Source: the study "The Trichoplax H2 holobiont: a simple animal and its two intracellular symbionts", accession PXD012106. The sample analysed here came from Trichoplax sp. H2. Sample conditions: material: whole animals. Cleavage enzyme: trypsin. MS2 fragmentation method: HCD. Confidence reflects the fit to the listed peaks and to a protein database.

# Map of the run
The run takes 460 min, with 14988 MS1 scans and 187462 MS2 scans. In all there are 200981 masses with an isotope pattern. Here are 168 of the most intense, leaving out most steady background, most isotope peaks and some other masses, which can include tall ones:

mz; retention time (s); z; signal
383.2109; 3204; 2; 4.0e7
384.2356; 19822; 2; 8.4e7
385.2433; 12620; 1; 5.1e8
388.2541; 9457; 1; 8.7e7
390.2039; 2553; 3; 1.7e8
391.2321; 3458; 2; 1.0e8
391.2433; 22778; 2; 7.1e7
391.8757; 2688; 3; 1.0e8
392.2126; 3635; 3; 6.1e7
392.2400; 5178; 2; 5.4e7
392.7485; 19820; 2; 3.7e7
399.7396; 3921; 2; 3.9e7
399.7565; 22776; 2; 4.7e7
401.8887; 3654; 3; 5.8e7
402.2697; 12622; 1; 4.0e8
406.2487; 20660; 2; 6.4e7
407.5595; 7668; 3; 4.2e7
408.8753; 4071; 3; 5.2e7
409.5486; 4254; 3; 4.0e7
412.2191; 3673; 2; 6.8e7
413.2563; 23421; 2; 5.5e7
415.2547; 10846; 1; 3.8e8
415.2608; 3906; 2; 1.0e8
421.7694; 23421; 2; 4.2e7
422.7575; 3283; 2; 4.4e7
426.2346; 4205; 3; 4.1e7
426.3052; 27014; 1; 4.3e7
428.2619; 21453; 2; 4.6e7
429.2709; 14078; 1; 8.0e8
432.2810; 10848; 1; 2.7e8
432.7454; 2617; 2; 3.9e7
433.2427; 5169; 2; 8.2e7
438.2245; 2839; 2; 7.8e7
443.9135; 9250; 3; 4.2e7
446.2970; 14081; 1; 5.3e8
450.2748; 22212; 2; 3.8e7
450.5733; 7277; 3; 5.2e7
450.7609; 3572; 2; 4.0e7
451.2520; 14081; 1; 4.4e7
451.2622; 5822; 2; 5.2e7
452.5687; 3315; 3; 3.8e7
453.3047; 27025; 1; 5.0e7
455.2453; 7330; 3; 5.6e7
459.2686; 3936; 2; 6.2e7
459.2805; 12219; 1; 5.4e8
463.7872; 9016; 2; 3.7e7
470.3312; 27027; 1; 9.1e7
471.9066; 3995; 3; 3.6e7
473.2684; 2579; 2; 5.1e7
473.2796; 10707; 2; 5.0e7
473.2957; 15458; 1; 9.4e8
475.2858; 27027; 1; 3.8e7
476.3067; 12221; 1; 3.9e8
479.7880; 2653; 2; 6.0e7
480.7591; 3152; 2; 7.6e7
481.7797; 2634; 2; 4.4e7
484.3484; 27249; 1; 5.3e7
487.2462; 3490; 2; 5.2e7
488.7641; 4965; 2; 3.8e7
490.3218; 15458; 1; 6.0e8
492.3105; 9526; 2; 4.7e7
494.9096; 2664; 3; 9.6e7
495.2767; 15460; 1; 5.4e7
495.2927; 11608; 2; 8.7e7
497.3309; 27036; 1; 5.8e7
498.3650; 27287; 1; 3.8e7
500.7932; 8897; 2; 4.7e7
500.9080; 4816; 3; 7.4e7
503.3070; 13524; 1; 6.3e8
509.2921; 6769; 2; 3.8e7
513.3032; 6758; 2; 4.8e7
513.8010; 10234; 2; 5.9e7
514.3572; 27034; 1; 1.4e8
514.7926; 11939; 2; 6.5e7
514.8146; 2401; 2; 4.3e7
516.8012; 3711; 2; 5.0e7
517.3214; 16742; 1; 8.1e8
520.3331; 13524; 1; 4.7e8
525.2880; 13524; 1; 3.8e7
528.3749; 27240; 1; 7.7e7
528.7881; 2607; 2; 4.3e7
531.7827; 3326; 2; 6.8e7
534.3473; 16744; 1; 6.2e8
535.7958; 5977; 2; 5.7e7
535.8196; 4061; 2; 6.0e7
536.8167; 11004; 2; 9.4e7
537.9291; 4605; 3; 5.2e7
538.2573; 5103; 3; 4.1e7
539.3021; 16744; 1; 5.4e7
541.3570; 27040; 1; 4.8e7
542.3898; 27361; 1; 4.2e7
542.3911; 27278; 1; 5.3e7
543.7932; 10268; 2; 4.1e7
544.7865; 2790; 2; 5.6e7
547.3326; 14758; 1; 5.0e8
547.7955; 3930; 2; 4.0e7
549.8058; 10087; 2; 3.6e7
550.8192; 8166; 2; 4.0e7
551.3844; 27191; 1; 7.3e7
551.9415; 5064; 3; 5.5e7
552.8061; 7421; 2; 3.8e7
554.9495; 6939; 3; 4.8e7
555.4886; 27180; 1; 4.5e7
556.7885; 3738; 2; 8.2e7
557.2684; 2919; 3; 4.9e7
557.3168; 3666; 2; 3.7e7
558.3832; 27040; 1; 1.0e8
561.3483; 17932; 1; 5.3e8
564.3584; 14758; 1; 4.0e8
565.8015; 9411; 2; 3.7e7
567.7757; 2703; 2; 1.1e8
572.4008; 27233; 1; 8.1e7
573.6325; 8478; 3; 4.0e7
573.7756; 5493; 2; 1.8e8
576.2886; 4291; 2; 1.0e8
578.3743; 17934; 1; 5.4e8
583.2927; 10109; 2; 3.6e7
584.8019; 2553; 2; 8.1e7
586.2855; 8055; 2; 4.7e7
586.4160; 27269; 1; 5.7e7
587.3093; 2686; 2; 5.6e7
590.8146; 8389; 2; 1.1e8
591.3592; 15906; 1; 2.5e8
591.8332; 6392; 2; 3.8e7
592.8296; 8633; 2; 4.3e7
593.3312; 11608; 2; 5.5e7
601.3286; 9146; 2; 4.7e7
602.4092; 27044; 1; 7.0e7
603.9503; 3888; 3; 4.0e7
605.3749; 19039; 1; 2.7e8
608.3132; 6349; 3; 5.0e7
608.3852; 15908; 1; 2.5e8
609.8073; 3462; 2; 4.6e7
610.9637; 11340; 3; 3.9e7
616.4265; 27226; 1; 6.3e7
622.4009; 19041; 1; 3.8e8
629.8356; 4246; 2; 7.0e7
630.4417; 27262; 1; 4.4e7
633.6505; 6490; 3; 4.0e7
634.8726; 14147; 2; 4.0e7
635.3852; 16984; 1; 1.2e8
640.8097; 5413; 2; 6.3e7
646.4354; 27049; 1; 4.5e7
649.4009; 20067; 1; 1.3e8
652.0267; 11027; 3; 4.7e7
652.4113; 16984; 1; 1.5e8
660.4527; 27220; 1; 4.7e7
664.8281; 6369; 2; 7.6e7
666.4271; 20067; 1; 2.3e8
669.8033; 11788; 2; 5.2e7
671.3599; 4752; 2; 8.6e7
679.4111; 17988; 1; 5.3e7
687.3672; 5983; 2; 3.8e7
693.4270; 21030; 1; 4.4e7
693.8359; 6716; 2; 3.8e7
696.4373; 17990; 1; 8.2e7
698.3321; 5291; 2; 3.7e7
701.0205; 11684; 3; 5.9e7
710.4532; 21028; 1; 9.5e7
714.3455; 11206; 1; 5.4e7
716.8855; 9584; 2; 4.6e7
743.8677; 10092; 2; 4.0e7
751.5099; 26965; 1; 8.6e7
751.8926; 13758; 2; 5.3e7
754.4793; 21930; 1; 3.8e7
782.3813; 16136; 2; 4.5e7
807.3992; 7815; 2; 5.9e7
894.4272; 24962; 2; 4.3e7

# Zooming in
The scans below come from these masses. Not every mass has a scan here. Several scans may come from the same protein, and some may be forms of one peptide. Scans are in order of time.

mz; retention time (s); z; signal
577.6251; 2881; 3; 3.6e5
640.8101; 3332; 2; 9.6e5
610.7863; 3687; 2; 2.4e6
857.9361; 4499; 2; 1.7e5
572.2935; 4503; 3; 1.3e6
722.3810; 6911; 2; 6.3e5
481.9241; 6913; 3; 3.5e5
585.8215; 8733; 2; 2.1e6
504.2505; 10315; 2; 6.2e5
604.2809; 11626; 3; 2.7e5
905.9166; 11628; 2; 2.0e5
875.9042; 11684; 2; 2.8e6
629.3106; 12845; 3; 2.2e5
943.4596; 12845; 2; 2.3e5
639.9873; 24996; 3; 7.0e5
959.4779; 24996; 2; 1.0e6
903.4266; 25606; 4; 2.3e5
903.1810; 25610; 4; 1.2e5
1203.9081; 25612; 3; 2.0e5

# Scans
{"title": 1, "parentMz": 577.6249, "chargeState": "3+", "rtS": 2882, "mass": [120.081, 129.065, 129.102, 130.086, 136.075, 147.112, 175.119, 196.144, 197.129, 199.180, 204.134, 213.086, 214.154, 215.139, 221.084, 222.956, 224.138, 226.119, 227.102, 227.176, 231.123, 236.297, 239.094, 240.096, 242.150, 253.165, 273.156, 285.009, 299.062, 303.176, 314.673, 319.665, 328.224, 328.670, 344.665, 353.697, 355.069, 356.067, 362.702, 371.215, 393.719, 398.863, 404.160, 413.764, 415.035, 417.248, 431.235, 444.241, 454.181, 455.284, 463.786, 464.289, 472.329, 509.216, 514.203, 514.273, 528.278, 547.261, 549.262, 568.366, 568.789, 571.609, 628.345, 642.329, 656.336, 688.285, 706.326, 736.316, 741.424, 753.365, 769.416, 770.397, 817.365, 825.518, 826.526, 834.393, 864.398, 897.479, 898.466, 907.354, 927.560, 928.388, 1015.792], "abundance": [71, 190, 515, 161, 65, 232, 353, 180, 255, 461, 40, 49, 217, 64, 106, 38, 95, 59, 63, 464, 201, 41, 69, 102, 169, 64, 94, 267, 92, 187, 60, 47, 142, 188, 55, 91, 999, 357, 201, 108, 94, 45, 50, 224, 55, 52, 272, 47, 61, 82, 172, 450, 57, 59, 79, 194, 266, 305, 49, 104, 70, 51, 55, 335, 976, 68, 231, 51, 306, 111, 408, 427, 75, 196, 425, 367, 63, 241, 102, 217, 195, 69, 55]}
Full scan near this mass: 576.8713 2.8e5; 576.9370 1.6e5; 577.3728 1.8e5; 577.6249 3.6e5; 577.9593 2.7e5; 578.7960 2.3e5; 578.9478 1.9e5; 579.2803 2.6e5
Ions assigned: 175.119 -> y1+ +R; 303.176 -> y2+ +Q; 431.235 -> y3+ +Q; 706.326 -> y5+ +QM[+15.9949]; 834.393 -> y6+ +Q; 528.278 -> b4+; 656.336 -> b5+ +Q; 328.670 -> b5++; 769.416 -> b6+ +L; 897.479 -> b7+ +Q; 514.273 -> y4-CH4SO+; 642.329 -> y5-CH4SO+; 817.365 -> y6-NH3+; 253.165 -> b2-NH3+; 319.665 -> b5-H2O++; 568.789 -> b9-NH3++; 741.424 -> a6+; 404.160 -> int QQM[+15.9949]
Shortlist:
1. LREEQLQQQM[+15.9949]QQR: 99%

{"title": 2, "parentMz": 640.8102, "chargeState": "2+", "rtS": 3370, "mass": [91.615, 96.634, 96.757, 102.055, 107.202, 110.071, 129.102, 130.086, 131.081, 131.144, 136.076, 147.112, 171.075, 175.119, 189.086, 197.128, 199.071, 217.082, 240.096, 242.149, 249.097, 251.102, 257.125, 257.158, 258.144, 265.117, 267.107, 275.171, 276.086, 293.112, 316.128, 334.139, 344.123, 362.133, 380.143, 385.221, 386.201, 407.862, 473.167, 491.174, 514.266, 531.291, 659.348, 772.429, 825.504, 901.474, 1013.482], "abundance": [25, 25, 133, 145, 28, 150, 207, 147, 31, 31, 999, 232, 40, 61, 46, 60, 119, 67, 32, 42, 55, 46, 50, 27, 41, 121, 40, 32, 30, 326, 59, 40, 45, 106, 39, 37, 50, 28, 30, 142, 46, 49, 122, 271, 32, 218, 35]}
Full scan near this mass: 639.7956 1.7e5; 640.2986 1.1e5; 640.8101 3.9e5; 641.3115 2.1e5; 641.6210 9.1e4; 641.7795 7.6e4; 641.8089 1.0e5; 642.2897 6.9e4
Ions assigned: 147.112 -> y1+ +K; 275.171 -> y2+ +Q; 531.291 -> y4+ +QQ; 659.348 -> y5+ +Q; 772.429 -> y6+ +L; 901.474 -> y7+ +E; 217.082 -> b2+ +ES; 380.143 -> b3+ +Y; 129.102 -> y1-H2O+; 130.086 -> y1-NH3+; 257.158 -> y2-H2O+; 258.144 -> y2-NH3+; 385.221 -> y3-H2O+; 386.201 -> y3-NH3+; 514.266 -> y4-NH3+; 199.071 -> b2-H2O+; 362.133 -> b3-H2O+; 491.174 -> b4-H2O+; 102.055 -> a1+; 189.086 -> a2+; 242.149 -> int LQ; 251.102 -> int SY; 257.125 -> int QQ; 265.117 -> int YE-CO; 293.112 -> int YE; 136.076 -> imm. Y
Shortlist:
1. ESYELQQQQK: 99%

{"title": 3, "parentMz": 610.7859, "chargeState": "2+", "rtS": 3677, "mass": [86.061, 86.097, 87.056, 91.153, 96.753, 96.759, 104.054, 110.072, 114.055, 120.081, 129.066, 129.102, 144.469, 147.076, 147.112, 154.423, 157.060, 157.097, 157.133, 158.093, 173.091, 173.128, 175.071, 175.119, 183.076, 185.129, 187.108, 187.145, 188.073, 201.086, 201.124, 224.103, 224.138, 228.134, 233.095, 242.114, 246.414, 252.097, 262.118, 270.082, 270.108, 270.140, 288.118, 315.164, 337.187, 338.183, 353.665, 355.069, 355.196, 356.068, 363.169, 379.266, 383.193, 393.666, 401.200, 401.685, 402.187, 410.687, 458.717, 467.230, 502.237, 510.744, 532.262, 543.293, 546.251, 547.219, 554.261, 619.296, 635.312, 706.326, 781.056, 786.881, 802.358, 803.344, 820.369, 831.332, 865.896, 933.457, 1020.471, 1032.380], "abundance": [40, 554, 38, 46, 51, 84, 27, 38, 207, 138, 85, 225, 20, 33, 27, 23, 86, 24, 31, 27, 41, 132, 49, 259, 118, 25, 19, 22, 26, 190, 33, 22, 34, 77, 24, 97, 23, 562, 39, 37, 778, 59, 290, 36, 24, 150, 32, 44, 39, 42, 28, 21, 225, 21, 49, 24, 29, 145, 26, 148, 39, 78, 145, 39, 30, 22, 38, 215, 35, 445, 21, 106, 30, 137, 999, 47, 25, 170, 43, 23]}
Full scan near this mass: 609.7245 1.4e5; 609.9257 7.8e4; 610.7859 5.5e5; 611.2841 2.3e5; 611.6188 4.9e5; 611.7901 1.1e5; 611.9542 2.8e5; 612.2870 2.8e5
Ions assigned: 175.119 -> y1+ +R; 338.183 -> y2+ +Y; 532.262 -> y4+ +GH; 619.296 -> y5+ +S; 706.326 -> y6+ +S; 353.665 -> y6++; 820.369 -> y7+ +N; 410.687 -> y7++; 933.457 -> y8+ +I; 467.230 -> y8++; 1020.471 -> y9+ +S; 510.744 -> y9++; 554.261 -> y10++ +S; 114.055 -> b1+ +[+42.0106]-A; 201.086 -> b2+ +S; 288.118 -> b3+ +S; 401.200 -> b4+ +I; 158.093 -> y1-NH3+; 802.358 -> y7-H2O+; 803.344 -> y7-NH3+; 401.685 -> y7-H2O++; 458.717 -> y8-NH3++; 502.237 -> y9-NH3++; 183.076 -> b2-H2O+; 270.108 -> b3-H2O+; 383.193 -> b4-H2O+; 86.061 -> a1+; 173.091 -> a2+; 147.076 -> int SS-CO; 157.060 -> int SS-H2O; 173.128 -> int SI-CO; 175.071 -> int SS; 201.124 -> int SI; 228.134 -> int IN; 315.164 -> int SIN; 86.097 -> imm. L/I; 87.056 -> imm. N; 110.072 -> imm. H
Shortlist:
1. [+42.0106]-ASSINSSGHYR: 99%

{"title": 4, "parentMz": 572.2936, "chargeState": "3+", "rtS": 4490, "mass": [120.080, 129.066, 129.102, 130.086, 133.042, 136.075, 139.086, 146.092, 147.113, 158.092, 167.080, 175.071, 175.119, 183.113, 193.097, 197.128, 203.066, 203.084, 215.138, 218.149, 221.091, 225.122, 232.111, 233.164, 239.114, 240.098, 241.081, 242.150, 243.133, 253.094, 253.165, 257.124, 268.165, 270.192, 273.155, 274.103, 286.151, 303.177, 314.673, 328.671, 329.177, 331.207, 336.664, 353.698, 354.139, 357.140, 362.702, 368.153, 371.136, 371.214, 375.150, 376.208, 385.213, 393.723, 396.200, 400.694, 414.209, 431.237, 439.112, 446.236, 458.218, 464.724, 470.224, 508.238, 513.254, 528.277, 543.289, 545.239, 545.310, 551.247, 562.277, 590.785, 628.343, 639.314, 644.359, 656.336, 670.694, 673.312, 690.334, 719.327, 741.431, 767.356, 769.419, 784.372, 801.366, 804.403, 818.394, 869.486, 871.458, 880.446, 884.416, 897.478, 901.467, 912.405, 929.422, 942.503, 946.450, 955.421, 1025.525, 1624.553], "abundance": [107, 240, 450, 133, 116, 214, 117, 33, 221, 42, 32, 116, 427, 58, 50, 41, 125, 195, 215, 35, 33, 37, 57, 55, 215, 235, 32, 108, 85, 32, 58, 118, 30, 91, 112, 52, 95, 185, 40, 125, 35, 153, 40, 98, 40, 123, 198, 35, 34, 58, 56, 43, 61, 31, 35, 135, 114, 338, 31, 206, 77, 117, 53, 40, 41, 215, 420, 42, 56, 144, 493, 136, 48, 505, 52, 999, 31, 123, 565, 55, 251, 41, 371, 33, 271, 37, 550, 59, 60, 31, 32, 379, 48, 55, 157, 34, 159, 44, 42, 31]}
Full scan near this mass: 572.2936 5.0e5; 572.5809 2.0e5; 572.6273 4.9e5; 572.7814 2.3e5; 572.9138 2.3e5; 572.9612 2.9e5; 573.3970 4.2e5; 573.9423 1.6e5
Against scan 1, the neutral mass is about 15.99 Da lighter. Shared peaks include scan 1's b4+, b5+, b5++, b6+, b7+, y1+, y2+ and y3+. Shifted by that mass: that scan's y5+ to 690.334, y6+ to 818.394.
Ions assigned: 175.119 -> y1+ +R; 303.177 -> y2+ +Q; 431.237 -> y3+ +Q; 562.277 -> y4+ +M; 690.334 -> y5+ +Q; 818.394 -> y6+ +Q; 946.450 -> y7+ +Q; 270.192 -> b2+ +LR; 528.277 -> b4+ +EE; 656.336 -> b5+ +Q; 328.671 -> b5++; 769.419 -> b6+ +L; 385.213 -> b6++; 897.478 -> b7+ +Q; 158.092 -> y1-NH3+; 286.151 -> y2-NH3+; 414.209 -> y3-NH3+; 673.312 -> y5-NH3+; 801.366 -> y6-NH3+; 929.422 -> y7-NH3+; 253.165 -> b2-NH3+; 639.314 -> b5-NH3+; 376.208 -> b6-H2O++; 880.446 -> b7-NH3+; 628.343 -> a5+; 869.486 -> a7+; 242.150 -> int QL; 257.124 -> int QQ
Shortlist:
1. LREEQLQQQMQQR: 99%

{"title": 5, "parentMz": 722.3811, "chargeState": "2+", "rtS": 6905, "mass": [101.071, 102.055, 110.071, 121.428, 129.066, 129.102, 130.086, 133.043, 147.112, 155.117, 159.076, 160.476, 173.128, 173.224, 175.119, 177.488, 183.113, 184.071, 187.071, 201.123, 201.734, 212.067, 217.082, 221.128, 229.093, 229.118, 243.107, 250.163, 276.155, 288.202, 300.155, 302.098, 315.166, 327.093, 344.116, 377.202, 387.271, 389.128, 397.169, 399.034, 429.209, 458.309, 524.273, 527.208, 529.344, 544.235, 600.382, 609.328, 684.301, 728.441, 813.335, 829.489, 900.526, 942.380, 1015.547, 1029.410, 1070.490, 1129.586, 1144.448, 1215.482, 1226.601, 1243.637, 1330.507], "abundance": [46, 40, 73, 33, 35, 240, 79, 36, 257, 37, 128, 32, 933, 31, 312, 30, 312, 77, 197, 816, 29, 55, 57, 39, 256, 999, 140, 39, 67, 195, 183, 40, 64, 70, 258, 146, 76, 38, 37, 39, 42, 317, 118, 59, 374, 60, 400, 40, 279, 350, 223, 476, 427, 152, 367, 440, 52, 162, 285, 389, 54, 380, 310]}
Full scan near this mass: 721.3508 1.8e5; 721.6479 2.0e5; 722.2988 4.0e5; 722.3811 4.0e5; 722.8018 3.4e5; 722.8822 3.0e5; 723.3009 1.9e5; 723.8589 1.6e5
Ions assigned: 175.119 -> y1+ +R; 288.202 -> y2+ +I; 387.271 -> y3+ +V; 458.309 -> y4+ +A; 529.344 -> y5+ +A; 600.382 -> y6+ +A; 728.441 -> y7+ +Q; 829.489 -> y8+ +T; 900.526 -> y9+ +A; 1015.547 -> y10+ +D; 1129.586 -> y11+ +N; 1243.637 -> y12+ +N; 201.123 -> b2+ +TV; 315.166 -> b3+ +N; 429.209 -> b4+ +N; 544.235 -> b5+ +D; 1226.601 -> y12-NH3+; 183.113 -> b2-H2O+; 527.208 -> b5-NH3+; 173.128 -> a2+; 159.076 -> int DA-CO; 187.071 -> int DA; 229.093 -> int NN; 101.071 -> imm. Q
Shortlist:
1. TVNNDATQAAAVIR: 99%
Apparently also in the isolation window: IDADSEEC[+57.0215]FTEK (2+), giving 147.112 -> y1+; 229.118 -> b2+; 276.155 -> y2+; 300.155 -> b3+; 377.202 -> y3+; 524.273 -> y4+; 684.301 -> y5+; 942.380 -> y7+; 1144.448 -> y9+; 1215.482 -> y10+; 1330.507 -> y11+

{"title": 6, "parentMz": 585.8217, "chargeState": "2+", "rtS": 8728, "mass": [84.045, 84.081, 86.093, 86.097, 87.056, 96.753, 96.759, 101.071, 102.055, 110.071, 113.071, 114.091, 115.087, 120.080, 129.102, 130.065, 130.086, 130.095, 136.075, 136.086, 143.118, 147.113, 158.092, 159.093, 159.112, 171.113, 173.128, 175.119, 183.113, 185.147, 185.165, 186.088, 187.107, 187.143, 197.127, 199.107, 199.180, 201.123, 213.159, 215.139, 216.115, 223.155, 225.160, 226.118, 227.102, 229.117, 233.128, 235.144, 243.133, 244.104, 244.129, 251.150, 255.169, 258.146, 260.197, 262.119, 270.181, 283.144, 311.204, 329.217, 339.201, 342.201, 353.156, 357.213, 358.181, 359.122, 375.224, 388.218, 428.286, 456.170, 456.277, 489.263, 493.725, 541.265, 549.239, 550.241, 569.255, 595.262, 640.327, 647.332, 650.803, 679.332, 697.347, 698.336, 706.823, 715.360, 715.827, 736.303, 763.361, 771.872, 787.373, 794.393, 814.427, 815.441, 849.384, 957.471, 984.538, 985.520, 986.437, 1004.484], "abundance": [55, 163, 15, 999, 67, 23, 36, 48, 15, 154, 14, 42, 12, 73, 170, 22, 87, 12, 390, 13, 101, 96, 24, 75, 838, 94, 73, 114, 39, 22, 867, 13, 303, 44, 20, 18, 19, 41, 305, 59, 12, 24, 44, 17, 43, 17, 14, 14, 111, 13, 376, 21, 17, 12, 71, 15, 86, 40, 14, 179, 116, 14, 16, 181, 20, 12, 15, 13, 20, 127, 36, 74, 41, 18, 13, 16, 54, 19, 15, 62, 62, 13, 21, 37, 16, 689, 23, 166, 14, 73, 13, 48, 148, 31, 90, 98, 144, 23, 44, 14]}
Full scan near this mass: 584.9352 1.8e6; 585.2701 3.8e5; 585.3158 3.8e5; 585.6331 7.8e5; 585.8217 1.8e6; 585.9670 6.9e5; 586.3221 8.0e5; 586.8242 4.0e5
Ions assigned: 147.113 -> y1+ +K; 260.197 -> y2+ +L; 375.224 -> y3+ +D; 489.263 -> y4+ +N; 715.360 -> y6+ +PE; 358.181 -> y6++; 814.427 -> y7+ +V; 984.538 -> y9+ +GL; 187.107 -> b2+ +SV; 244.129 -> b3+ +G; 357.213 -> b4+ +L; 456.277 -> b5+ +V; 129.102 -> y1-H2O+; 130.086 -> y1-NH3+; 697.347 -> y6-H2O+; 698.336 -> y6-NH3+; 226.118 -> b3-H2O+; 339.201 -> b4-H2O+; 159.112 -> a2+; 329.217 -> a4+; 428.286 -> a5+; 143.118 -> int GL-CO; 171.113 -> int GL; 185.165 -> int LV-CO; 197.127 -> int VP; 199.107 -> int PE-CO; 201.123 -> int DL-CO; 213.159 -> int LV; 227.102 -> int PE; 229.117 -> int DL; 270.181 -> int VGL; 359.122 -> int END; 456.170 -> int PEND; 569.255 -> int PENDL; 84.045 -> imm. E-H2O; 84.081 -> imm. K-NH3; 86.097 -> imm. L/I; 87.056 -> imm. N; 102.055 -> imm. E
Shortlist:
1. SVGLVPENDLK: 99%

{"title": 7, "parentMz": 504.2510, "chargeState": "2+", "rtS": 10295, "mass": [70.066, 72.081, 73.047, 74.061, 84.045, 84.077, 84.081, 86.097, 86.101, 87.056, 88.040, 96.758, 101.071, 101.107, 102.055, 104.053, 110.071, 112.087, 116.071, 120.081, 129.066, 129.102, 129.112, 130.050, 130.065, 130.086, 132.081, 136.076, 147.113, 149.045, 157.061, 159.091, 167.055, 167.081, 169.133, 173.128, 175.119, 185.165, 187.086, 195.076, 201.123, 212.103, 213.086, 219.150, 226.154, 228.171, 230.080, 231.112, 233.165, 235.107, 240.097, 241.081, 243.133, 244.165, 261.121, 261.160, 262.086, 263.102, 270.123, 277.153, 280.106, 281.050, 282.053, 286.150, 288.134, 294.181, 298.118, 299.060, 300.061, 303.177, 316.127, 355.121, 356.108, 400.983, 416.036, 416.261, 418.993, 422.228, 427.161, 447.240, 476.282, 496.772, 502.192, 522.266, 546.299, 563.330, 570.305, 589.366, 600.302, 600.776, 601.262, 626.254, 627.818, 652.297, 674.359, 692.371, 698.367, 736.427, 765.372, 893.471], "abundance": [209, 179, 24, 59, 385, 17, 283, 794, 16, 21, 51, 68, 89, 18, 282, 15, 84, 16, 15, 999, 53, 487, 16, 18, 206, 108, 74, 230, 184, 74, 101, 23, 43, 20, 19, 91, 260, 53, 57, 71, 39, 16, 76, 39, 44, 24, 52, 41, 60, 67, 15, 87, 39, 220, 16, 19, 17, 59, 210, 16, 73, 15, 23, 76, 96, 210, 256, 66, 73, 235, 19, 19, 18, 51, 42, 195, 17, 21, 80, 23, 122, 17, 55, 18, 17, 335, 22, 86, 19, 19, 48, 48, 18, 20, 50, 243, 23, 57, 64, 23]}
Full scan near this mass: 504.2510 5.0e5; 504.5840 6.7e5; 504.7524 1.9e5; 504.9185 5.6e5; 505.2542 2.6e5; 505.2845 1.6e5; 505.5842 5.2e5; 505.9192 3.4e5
Ions assigned: 175.119 -> y1+ +R; 303.177 -> y2+ +Q; 416.261 -> y3+ +I; 563.330 -> y4+ +F; 692.371 -> y5+ +E; 316.127 -> b2+ +EW; 286.150 -> y2-NH3+; 546.299 -> y4-NH3+; 674.359 -> y5-H2O+; 298.118 -> b2-H2O+; 427.161 -> b3-H2O+; 102.055 -> a1+; 288.134 -> a2+; 233.165 -> int FI-CO; 261.160 -> int FI; 84.045 -> imm. E-H2O; 86.097 -> imm. L/I; 101.071 -> imm. Q; 112.087 -> imm. R-NH3; 120.081 -> imm. F; 129.112 -> imm. R; 159.091 -> imm. W
Shortlist:
1. EWEFIQR: 99%

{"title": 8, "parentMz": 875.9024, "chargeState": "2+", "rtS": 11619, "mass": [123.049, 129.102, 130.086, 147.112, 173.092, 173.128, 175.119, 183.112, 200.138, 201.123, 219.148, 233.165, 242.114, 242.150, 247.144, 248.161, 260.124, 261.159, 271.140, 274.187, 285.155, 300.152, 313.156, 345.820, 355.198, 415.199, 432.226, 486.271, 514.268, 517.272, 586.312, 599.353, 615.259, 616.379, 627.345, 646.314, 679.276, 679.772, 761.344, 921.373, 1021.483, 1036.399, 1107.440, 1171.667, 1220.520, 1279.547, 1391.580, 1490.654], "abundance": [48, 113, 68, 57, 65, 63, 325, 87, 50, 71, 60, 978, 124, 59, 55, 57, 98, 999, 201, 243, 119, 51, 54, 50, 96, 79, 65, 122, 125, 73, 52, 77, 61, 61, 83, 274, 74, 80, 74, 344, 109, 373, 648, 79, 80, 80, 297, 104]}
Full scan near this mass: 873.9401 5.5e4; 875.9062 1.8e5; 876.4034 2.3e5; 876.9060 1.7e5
Ions assigned: 175.119 -> y1+ +R; 274.187 -> y2+ +V; 517.272 -> y4+ +NE; 646.314 -> y5+ +E; 761.344 -> y6+ +D; 921.373 -> y7+ +C[+57.0215]; 1036.399 -> y8+ +D; 1107.440 -> y9+ +A; 1220.520 -> y10+ +L; 1391.580 -> y12+ +GN; 1490.654 -> y13+ +V; 261.159 -> b2+ +LF; 514.268 -> b5-NH3+; 627.345 -> b6-NH3+; 233.165 -> a2+; 219.148 -> int FV-CO; 247.144 -> int FV; 271.140 -> int VGN; 285.155 -> int GNL; 300.152 -> int LAD
Shortlist:
1. LFVGNLADC[+57.0215]DENEVR: 90%

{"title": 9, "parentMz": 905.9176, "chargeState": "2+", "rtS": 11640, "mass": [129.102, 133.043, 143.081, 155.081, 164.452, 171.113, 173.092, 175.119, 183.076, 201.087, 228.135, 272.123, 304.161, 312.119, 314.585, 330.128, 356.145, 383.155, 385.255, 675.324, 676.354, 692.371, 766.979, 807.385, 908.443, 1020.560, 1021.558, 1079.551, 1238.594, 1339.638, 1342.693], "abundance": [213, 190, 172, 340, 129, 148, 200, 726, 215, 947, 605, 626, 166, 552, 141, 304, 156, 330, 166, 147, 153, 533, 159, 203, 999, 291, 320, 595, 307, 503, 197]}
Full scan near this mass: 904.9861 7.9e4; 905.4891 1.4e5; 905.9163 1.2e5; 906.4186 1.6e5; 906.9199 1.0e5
Ions assigned: 175.119 -> y1+ +R; 304.161 -> y2+ +E; 692.371 -> y5+ +QFI; 908.443 -> y7+ +TD; 1238.594 -> y10+ +C[+57.0215]GI; 1339.638 -> y11+ +T; 201.087 -> b2+ +EA; 330.128 -> b3+ +E; 183.076 -> b2-H2O+; 312.119 -> b3-H2O+; 383.155 -> b4-H2O+; 173.092 -> a2+; 143.081 -> int AA; 171.113 -> int GI; 272.123 -> int AEA; 133.043 -> imm. C(cam)
Shortlist:
1. EAEAATC[+57.0215]GITDQFIER: 99%

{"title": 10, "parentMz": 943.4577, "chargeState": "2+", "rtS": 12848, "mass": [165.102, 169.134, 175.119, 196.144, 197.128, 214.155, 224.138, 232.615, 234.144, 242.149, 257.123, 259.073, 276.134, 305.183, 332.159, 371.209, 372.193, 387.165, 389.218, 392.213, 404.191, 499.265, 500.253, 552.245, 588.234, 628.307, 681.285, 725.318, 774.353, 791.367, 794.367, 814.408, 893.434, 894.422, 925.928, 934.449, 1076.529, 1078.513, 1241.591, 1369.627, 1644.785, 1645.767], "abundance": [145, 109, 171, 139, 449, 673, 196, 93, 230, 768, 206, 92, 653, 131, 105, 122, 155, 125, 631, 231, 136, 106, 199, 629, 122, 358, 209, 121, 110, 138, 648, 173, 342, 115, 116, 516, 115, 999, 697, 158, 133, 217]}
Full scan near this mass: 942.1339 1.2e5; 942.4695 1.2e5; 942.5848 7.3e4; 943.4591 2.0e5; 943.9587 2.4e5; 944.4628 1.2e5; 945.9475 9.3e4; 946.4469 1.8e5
Ions assigned: 234.144 -> y2+ +SK; 305.183 -> y3+ +A; 392.213 -> y4+ +S; 552.245 -> y5+ +C[+57.0215]; 681.285 -> y6+ +E; 794.367 -> y7+ +L; 893.434 -> y8+ +V; 1078.513 -> y10+ +GQ; 1241.591 -> y11+ +Y; 1369.627 -> y12+ +Q; 1644.785 -> y14+ +FQ; 242.149 -> b2+ +QL; 389.218 -> b3+ +F; 224.138 -> b2-H2O+; 371.209 -> b3-H2O+; 372.193 -> b3-NH3+; 499.265 -> b4-H2O+; 500.253 -> b4-NH3+; 628.307 -> b5-NH3+; 791.367 -> b6-NH3+; 214.155 -> a2+; 934.449 -> p-H2O++; 257.123 -> int QQ; 276.134 -> int FQ; 404.191 -> int FQQ
Shortlist:
1. QLFQQYGQVLEC[+57.0215]SASK: 99%

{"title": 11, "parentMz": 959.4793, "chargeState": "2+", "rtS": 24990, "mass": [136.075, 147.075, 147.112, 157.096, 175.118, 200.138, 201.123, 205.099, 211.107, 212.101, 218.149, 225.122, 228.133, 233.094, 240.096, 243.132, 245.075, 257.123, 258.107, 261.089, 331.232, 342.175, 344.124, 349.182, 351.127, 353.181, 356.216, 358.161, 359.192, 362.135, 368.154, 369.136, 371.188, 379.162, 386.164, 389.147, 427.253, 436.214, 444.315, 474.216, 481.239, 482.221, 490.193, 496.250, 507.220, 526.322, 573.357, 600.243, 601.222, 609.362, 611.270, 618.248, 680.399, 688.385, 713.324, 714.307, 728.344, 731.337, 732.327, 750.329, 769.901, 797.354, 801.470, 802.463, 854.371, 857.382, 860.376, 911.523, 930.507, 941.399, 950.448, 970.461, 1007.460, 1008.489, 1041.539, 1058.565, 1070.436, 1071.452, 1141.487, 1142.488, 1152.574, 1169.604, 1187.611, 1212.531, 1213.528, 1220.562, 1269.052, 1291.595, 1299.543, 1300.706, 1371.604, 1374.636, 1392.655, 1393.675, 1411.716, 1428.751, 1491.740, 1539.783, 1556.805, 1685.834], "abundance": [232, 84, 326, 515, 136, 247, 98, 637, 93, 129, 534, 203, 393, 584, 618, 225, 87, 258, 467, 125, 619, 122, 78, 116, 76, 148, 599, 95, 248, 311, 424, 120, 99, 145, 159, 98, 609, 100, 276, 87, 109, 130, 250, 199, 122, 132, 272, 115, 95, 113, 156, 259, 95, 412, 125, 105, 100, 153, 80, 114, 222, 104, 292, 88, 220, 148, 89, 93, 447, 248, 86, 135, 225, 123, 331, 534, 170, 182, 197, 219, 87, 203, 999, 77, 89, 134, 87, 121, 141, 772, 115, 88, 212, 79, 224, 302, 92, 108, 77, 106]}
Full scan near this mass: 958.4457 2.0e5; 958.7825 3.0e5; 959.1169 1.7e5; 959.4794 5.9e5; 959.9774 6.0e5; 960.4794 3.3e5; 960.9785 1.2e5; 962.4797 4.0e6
Ions assigned: 147.112 -> y1+ +K; 218.149 -> y2+ +A; 331.232 -> y3+ +L; 444.315 -> y4+ +I; 573.357 -> y5+ +E; 688.385 -> y6+ +D; 801.470 -> y7+ +I; 930.507 -> y8+ +E; 1058.565 -> y9+ +Q; 1187.611 -> y10+ +E; 1428.751 -> y12+ +QL; 1556.805 -> y13+ +Q; 1685.834 -> y14+ +E; 233.094 -> b2+ +TM; 362.135 -> b3+ +E; 490.193 -> b4+ +Q; 618.248 -> b5+ +Q; 731.337 -> b6+ +L; 860.376 -> b7+ +E; 200.138 -> y2-H2O+; 201.123 -> y2-NH3+; 1041.539 -> y9-NH3+; 1169.604 -> y10-H2O+; 1411.716 -> y12-NH3+; 1539.783 -> y13-NH3+; 769.901 -> y13-H2O++; 344.124 -> b3-H2O+; 600.243 -> b5-H2O+; 601.222 -> b5-NH3+; 713.324 -> b6-H2O+; 714.307 -> b6-NH3+; 1213.528 -> b10-NH3+; 205.099 -> a2+; 225.122 -> int LE-H2O; 240.096 -> int EQ-H2O; 243.132 -> int LE; 245.075 -> int DE; 257.123 -> int QQ; 258.107 -> int EQ; 261.089 -> int ME; 353.181 -> int QLE-H2O; 356.216 -> int EIL; 358.161 -> int EID; 368.154 -> int EQQ-H2O; 371.188 -> int QLE; 386.164 -> int EQQ; 389.147 -> int MEQ; 427.253 -> int EILA
Shortlist:
1. TMEQQLEQEIDEILAK: 99%

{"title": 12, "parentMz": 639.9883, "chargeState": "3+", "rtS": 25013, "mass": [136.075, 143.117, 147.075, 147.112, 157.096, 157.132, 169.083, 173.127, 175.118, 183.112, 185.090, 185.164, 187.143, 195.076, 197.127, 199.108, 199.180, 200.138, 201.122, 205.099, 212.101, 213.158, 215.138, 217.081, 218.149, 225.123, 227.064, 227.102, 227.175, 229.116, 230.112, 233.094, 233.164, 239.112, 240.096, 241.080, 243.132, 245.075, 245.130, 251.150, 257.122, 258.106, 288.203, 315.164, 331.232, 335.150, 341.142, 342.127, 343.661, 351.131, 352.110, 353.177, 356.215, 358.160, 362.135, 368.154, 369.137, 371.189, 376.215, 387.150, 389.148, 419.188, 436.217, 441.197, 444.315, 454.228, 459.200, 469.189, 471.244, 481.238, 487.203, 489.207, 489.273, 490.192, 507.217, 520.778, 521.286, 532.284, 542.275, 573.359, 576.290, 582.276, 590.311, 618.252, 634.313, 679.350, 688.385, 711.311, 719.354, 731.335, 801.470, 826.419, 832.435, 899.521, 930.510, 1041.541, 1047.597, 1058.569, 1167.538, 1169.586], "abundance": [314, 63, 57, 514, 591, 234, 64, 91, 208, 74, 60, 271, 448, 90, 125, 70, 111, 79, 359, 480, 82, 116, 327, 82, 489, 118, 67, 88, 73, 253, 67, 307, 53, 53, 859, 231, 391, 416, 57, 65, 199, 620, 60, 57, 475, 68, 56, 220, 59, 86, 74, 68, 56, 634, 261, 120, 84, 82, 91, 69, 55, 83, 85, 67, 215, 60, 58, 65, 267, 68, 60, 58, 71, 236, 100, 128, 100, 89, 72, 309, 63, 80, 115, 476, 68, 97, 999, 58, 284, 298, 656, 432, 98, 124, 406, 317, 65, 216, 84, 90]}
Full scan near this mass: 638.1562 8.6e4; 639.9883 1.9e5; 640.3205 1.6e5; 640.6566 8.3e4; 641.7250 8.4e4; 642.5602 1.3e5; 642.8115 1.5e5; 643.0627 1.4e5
Same neutral mass as scan 11, in a different charge state and at about the same time. Recurring here: that scan's y2+, y3+, y4+, y5+, y6+, y7+, y8+ and y9+.
Ions assigned: 147.112 -> y1+ +K; 218.149 -> y2+ +A; 331.232 -> y3+ +L; 444.315 -> y4+ +I; 573.359 -> y5+ +E; 688.385 -> y6+ +D; 801.470 -> y7+ +I; 930.510 -> y8+ +E; 1058.569 -> y9+ +Q; 233.094 -> b2+ +TM; 362.135 -> b3+ +E; 490.192 -> b4+ +Q; 618.252 -> b5+ +Q; 731.335 -> b6+ +L; 200.138 -> y2-H2O+; 201.122 -> y2-NH3+; 1041.541 -> y9-NH3+; 520.778 -> y9-H2O++; 1169.586 -> y10-H2O+; 205.099 -> a2+; 634.313 -> p-NH3+++; 356.215 -> int EIL; 358.160 -> int EID; 369.137 -> int EQE-H2O; 371.189 -> int QLE; 387.150 -> int EQE; 389.148 -> int MEQ; 471.244 -> int IDEI; 487.203 -> int EIDE
Shortlist:
1. TMEQQLEQEIDEILAK: 99%
Apparently also in the isolation window: FRVEFFPEDVSEELIEDVTQK (4+), giving 376.215 -> y3+; 532.284 -> b4+; 590.311 -> y5+; 679.350 -> b5+; 719.354 -> y6+; 826.419 -> b6+; 832.435 -> y7+; 1167.538 -> b9+

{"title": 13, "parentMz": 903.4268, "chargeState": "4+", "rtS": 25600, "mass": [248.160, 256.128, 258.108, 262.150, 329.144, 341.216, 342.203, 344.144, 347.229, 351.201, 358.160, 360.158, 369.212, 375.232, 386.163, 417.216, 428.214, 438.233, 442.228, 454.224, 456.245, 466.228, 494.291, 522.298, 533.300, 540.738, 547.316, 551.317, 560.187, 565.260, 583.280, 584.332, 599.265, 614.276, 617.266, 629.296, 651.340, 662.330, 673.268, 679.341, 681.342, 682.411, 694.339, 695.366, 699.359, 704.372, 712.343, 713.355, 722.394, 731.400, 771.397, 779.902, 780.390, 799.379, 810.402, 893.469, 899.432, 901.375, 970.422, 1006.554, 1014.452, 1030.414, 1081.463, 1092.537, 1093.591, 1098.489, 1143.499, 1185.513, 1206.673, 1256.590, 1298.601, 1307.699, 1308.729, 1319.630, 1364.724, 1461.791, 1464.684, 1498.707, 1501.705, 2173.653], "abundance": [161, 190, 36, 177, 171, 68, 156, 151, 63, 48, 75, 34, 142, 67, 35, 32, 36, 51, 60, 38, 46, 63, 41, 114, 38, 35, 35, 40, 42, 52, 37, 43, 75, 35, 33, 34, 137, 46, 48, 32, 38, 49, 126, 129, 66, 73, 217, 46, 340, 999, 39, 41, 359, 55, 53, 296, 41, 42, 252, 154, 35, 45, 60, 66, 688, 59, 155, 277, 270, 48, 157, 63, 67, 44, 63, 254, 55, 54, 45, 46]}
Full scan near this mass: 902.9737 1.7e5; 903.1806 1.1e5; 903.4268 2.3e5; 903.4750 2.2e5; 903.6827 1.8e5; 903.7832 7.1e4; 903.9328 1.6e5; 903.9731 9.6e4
Ions assigned: 248.160 -> y2+ +TK; 347.229 -> y3+ +V; 494.291 -> y4+ +F; 695.366 -> y6+ +SN; 810.402 -> y7+ +D; 970.422 -> y8+ +C[+57.0215]; 1098.489 -> y9+ +Q; 1185.513 -> y10+ +S; 1298.601 -> y11+ +L; 1498.707 -> y13+ +TV; 342.203 -> b3+ +IID; 584.332 -> b5+ +LE; 699.359 -> b6+ +D; 899.432 -> b8+ +AE; 1014.452 -> b9+ +D; 1143.499 -> b10+ +E; 1256.590 -> b11+ +I; 1081.463 -> y9-NH3+; 540.738 -> y9-H2O++; 681.342 -> b6-H2O+; 358.160 -> int DLE
Shortlist:
1. IIDLEDAEDEIEDIQ[+0.9840]QEITVLSQC[+57.0215]DSNFVTK: 30%
2. IIDLEDAEDEIEDIQQ[+0.9840]EITVLSQC[+57.0215]DSNFVTK: 30%
3. IIDLEDAEDEIEDIQQEITVLSQC[+57.0215]DSNFVTK picked at isotope +1: 25%
The 1 Da shift has two readings: isotope or deamidation.

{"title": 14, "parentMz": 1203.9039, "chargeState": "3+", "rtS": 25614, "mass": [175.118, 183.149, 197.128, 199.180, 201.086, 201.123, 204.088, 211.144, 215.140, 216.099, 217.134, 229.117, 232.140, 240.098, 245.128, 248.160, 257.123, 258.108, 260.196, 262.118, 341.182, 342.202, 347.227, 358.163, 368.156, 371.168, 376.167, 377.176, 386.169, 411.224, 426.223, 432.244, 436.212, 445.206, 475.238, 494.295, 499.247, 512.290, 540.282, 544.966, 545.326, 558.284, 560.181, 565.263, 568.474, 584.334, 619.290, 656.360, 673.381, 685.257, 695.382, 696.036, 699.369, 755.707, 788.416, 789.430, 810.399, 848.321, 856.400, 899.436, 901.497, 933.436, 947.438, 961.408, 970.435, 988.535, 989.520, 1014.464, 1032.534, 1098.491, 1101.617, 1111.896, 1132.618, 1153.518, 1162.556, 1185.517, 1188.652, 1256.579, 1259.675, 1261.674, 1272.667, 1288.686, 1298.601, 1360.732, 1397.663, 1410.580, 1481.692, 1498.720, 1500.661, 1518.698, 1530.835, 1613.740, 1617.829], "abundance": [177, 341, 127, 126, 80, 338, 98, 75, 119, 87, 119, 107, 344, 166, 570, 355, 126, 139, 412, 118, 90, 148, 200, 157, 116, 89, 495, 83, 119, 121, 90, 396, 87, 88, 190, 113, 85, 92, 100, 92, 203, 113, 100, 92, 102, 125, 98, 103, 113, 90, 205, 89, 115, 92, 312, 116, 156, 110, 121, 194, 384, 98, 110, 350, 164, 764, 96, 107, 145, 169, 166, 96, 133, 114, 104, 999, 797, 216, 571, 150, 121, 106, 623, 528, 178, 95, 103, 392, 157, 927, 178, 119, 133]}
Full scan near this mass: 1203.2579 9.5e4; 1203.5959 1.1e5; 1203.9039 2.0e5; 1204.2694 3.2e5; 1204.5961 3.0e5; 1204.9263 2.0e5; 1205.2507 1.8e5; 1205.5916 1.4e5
Ions assigned: 248.160 -> y2+ +TK; 347.227 -> y3+ +V; 494.295 -> y4+ +F; 695.382 -> y6+ +SN; 810.399 -> y7+ +D; 970.435 -> y8+ +C[+57.0215]; 1098.491 -> y9+ +Q; 1185.517 -> y10+ +S; 1298.601 -> y11+ +L; 1397.663 -> y12+ +V; 1498.720 -> y13+ +T; 342.202 -> b3+ +IID; 584.334 -> b5+ +LE; 899.436 -> b8+ +DAE; 1014.464 -> b9+ +D; 1256.579 -> b11+ +EI; 1500.661 -> b13+ +ED; 1613.740 -> b14+ +I; 1481.692 -> y13-NH3+; 199.180 -> a2+; 358.163 -> int DLE; 368.156 -> int QQE-H2O; 386.169 -> int QQE
Shortlist:
1. IIDLEDAEDEIEDIQQEITVLSQC[+57.0215]DSNFVTK: 99%

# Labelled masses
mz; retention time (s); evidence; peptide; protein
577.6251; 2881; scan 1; LREEQLQQQM[+15.9949]QQR; RRM domain-containing protein (B3RWT0)
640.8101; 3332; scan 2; ESYELQQQQK; RRM domain-containing protein (B3RWT0)
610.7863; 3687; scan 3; [+42.0106]-ASSINSSGHYR; RRM domain-containing protein (B3RWT0)
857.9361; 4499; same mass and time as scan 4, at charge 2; LREEQLQQQMQQR; RRM domain-containing protein (B3RWT0)
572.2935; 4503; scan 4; LREEQLQQQMQQR; RRM domain-containing protein (B3RWT0)
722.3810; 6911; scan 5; TVNNDATQAAAVIR; non-specific serine/threonine protein kinase (B3RM30)
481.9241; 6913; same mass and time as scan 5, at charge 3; TVNNDATQAAAVIR; non-specific serine/threonine protein kinase (B3RM30)
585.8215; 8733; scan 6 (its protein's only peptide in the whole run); SVGLVPENDLK; Thioredoxin (B3RM61) (rests on one peptide)
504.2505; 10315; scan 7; EWEFIQR; RRM domain-containing protein (B3RWT0)
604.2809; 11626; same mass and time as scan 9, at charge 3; EAEAATC[+57.0215]GITDQFIER; non-specific serine/threonine protein kinase (B3RM30)
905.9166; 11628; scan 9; EAEAATC[+57.0215]GITDQFIER; non-specific serine/threonine protein kinase (B3RM30)
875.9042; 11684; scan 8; LFVGNLADC[+57.0215]DENEVR; RRM domain-containing protein (B3RWT0)
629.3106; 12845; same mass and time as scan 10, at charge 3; QLFQQYGQVLEC[+57.0215]SASK; RRM domain-containing protein (B3RWT0)
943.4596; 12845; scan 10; QLFQQYGQVLEC[+57.0215]SASK; RRM domain-containing protein (B3RWT0)
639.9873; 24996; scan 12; TMEQQLEQEIDEILAK; RRM domain-containing protein (B3RWT0)
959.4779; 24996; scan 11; TMEQQLEQEIDEILAK; RRM domain-containing protein (B3RWT0)
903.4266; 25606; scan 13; IIDLEDAEDEIEDIQ[+0.9840]QEITVLSQC[+57.0215]DSNFVTK (uncertain); non-specific serine/threonine protein kinase (B3RM30)
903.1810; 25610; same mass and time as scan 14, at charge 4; IIDLEDAEDEIEDIQQEITVLSQC[+57.0215]DSNFVTK; non-specific serine/threonine protein kinase (B3RM30)
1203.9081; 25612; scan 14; IIDLEDAEDEIEDIQQEITVLSQC[+57.0215]DSNFVTK; non-specific serine/threonine protein kinase (B3RM30)

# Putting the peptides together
- Scans 1, 2, 3, 4, 7, 8, 10, 11 and 12: 7 peptides of RRM domain-containing protein (TRIADDRAFT_56865, B3RWT0, Trichoplax adhaerens). These scans cover residues 2-12, 15-45, 202-208 and 229-267 of its 403 residues.
- Scans 5, 9, 13 and 14: 3 peptides of non-specific serine/threonine protein kinase (TRIADDRAFT_49722, B3RM30, Trichoplax adhaerens). These scans cover residues 54-84, 329-342 and 387-402 of its 409 residues.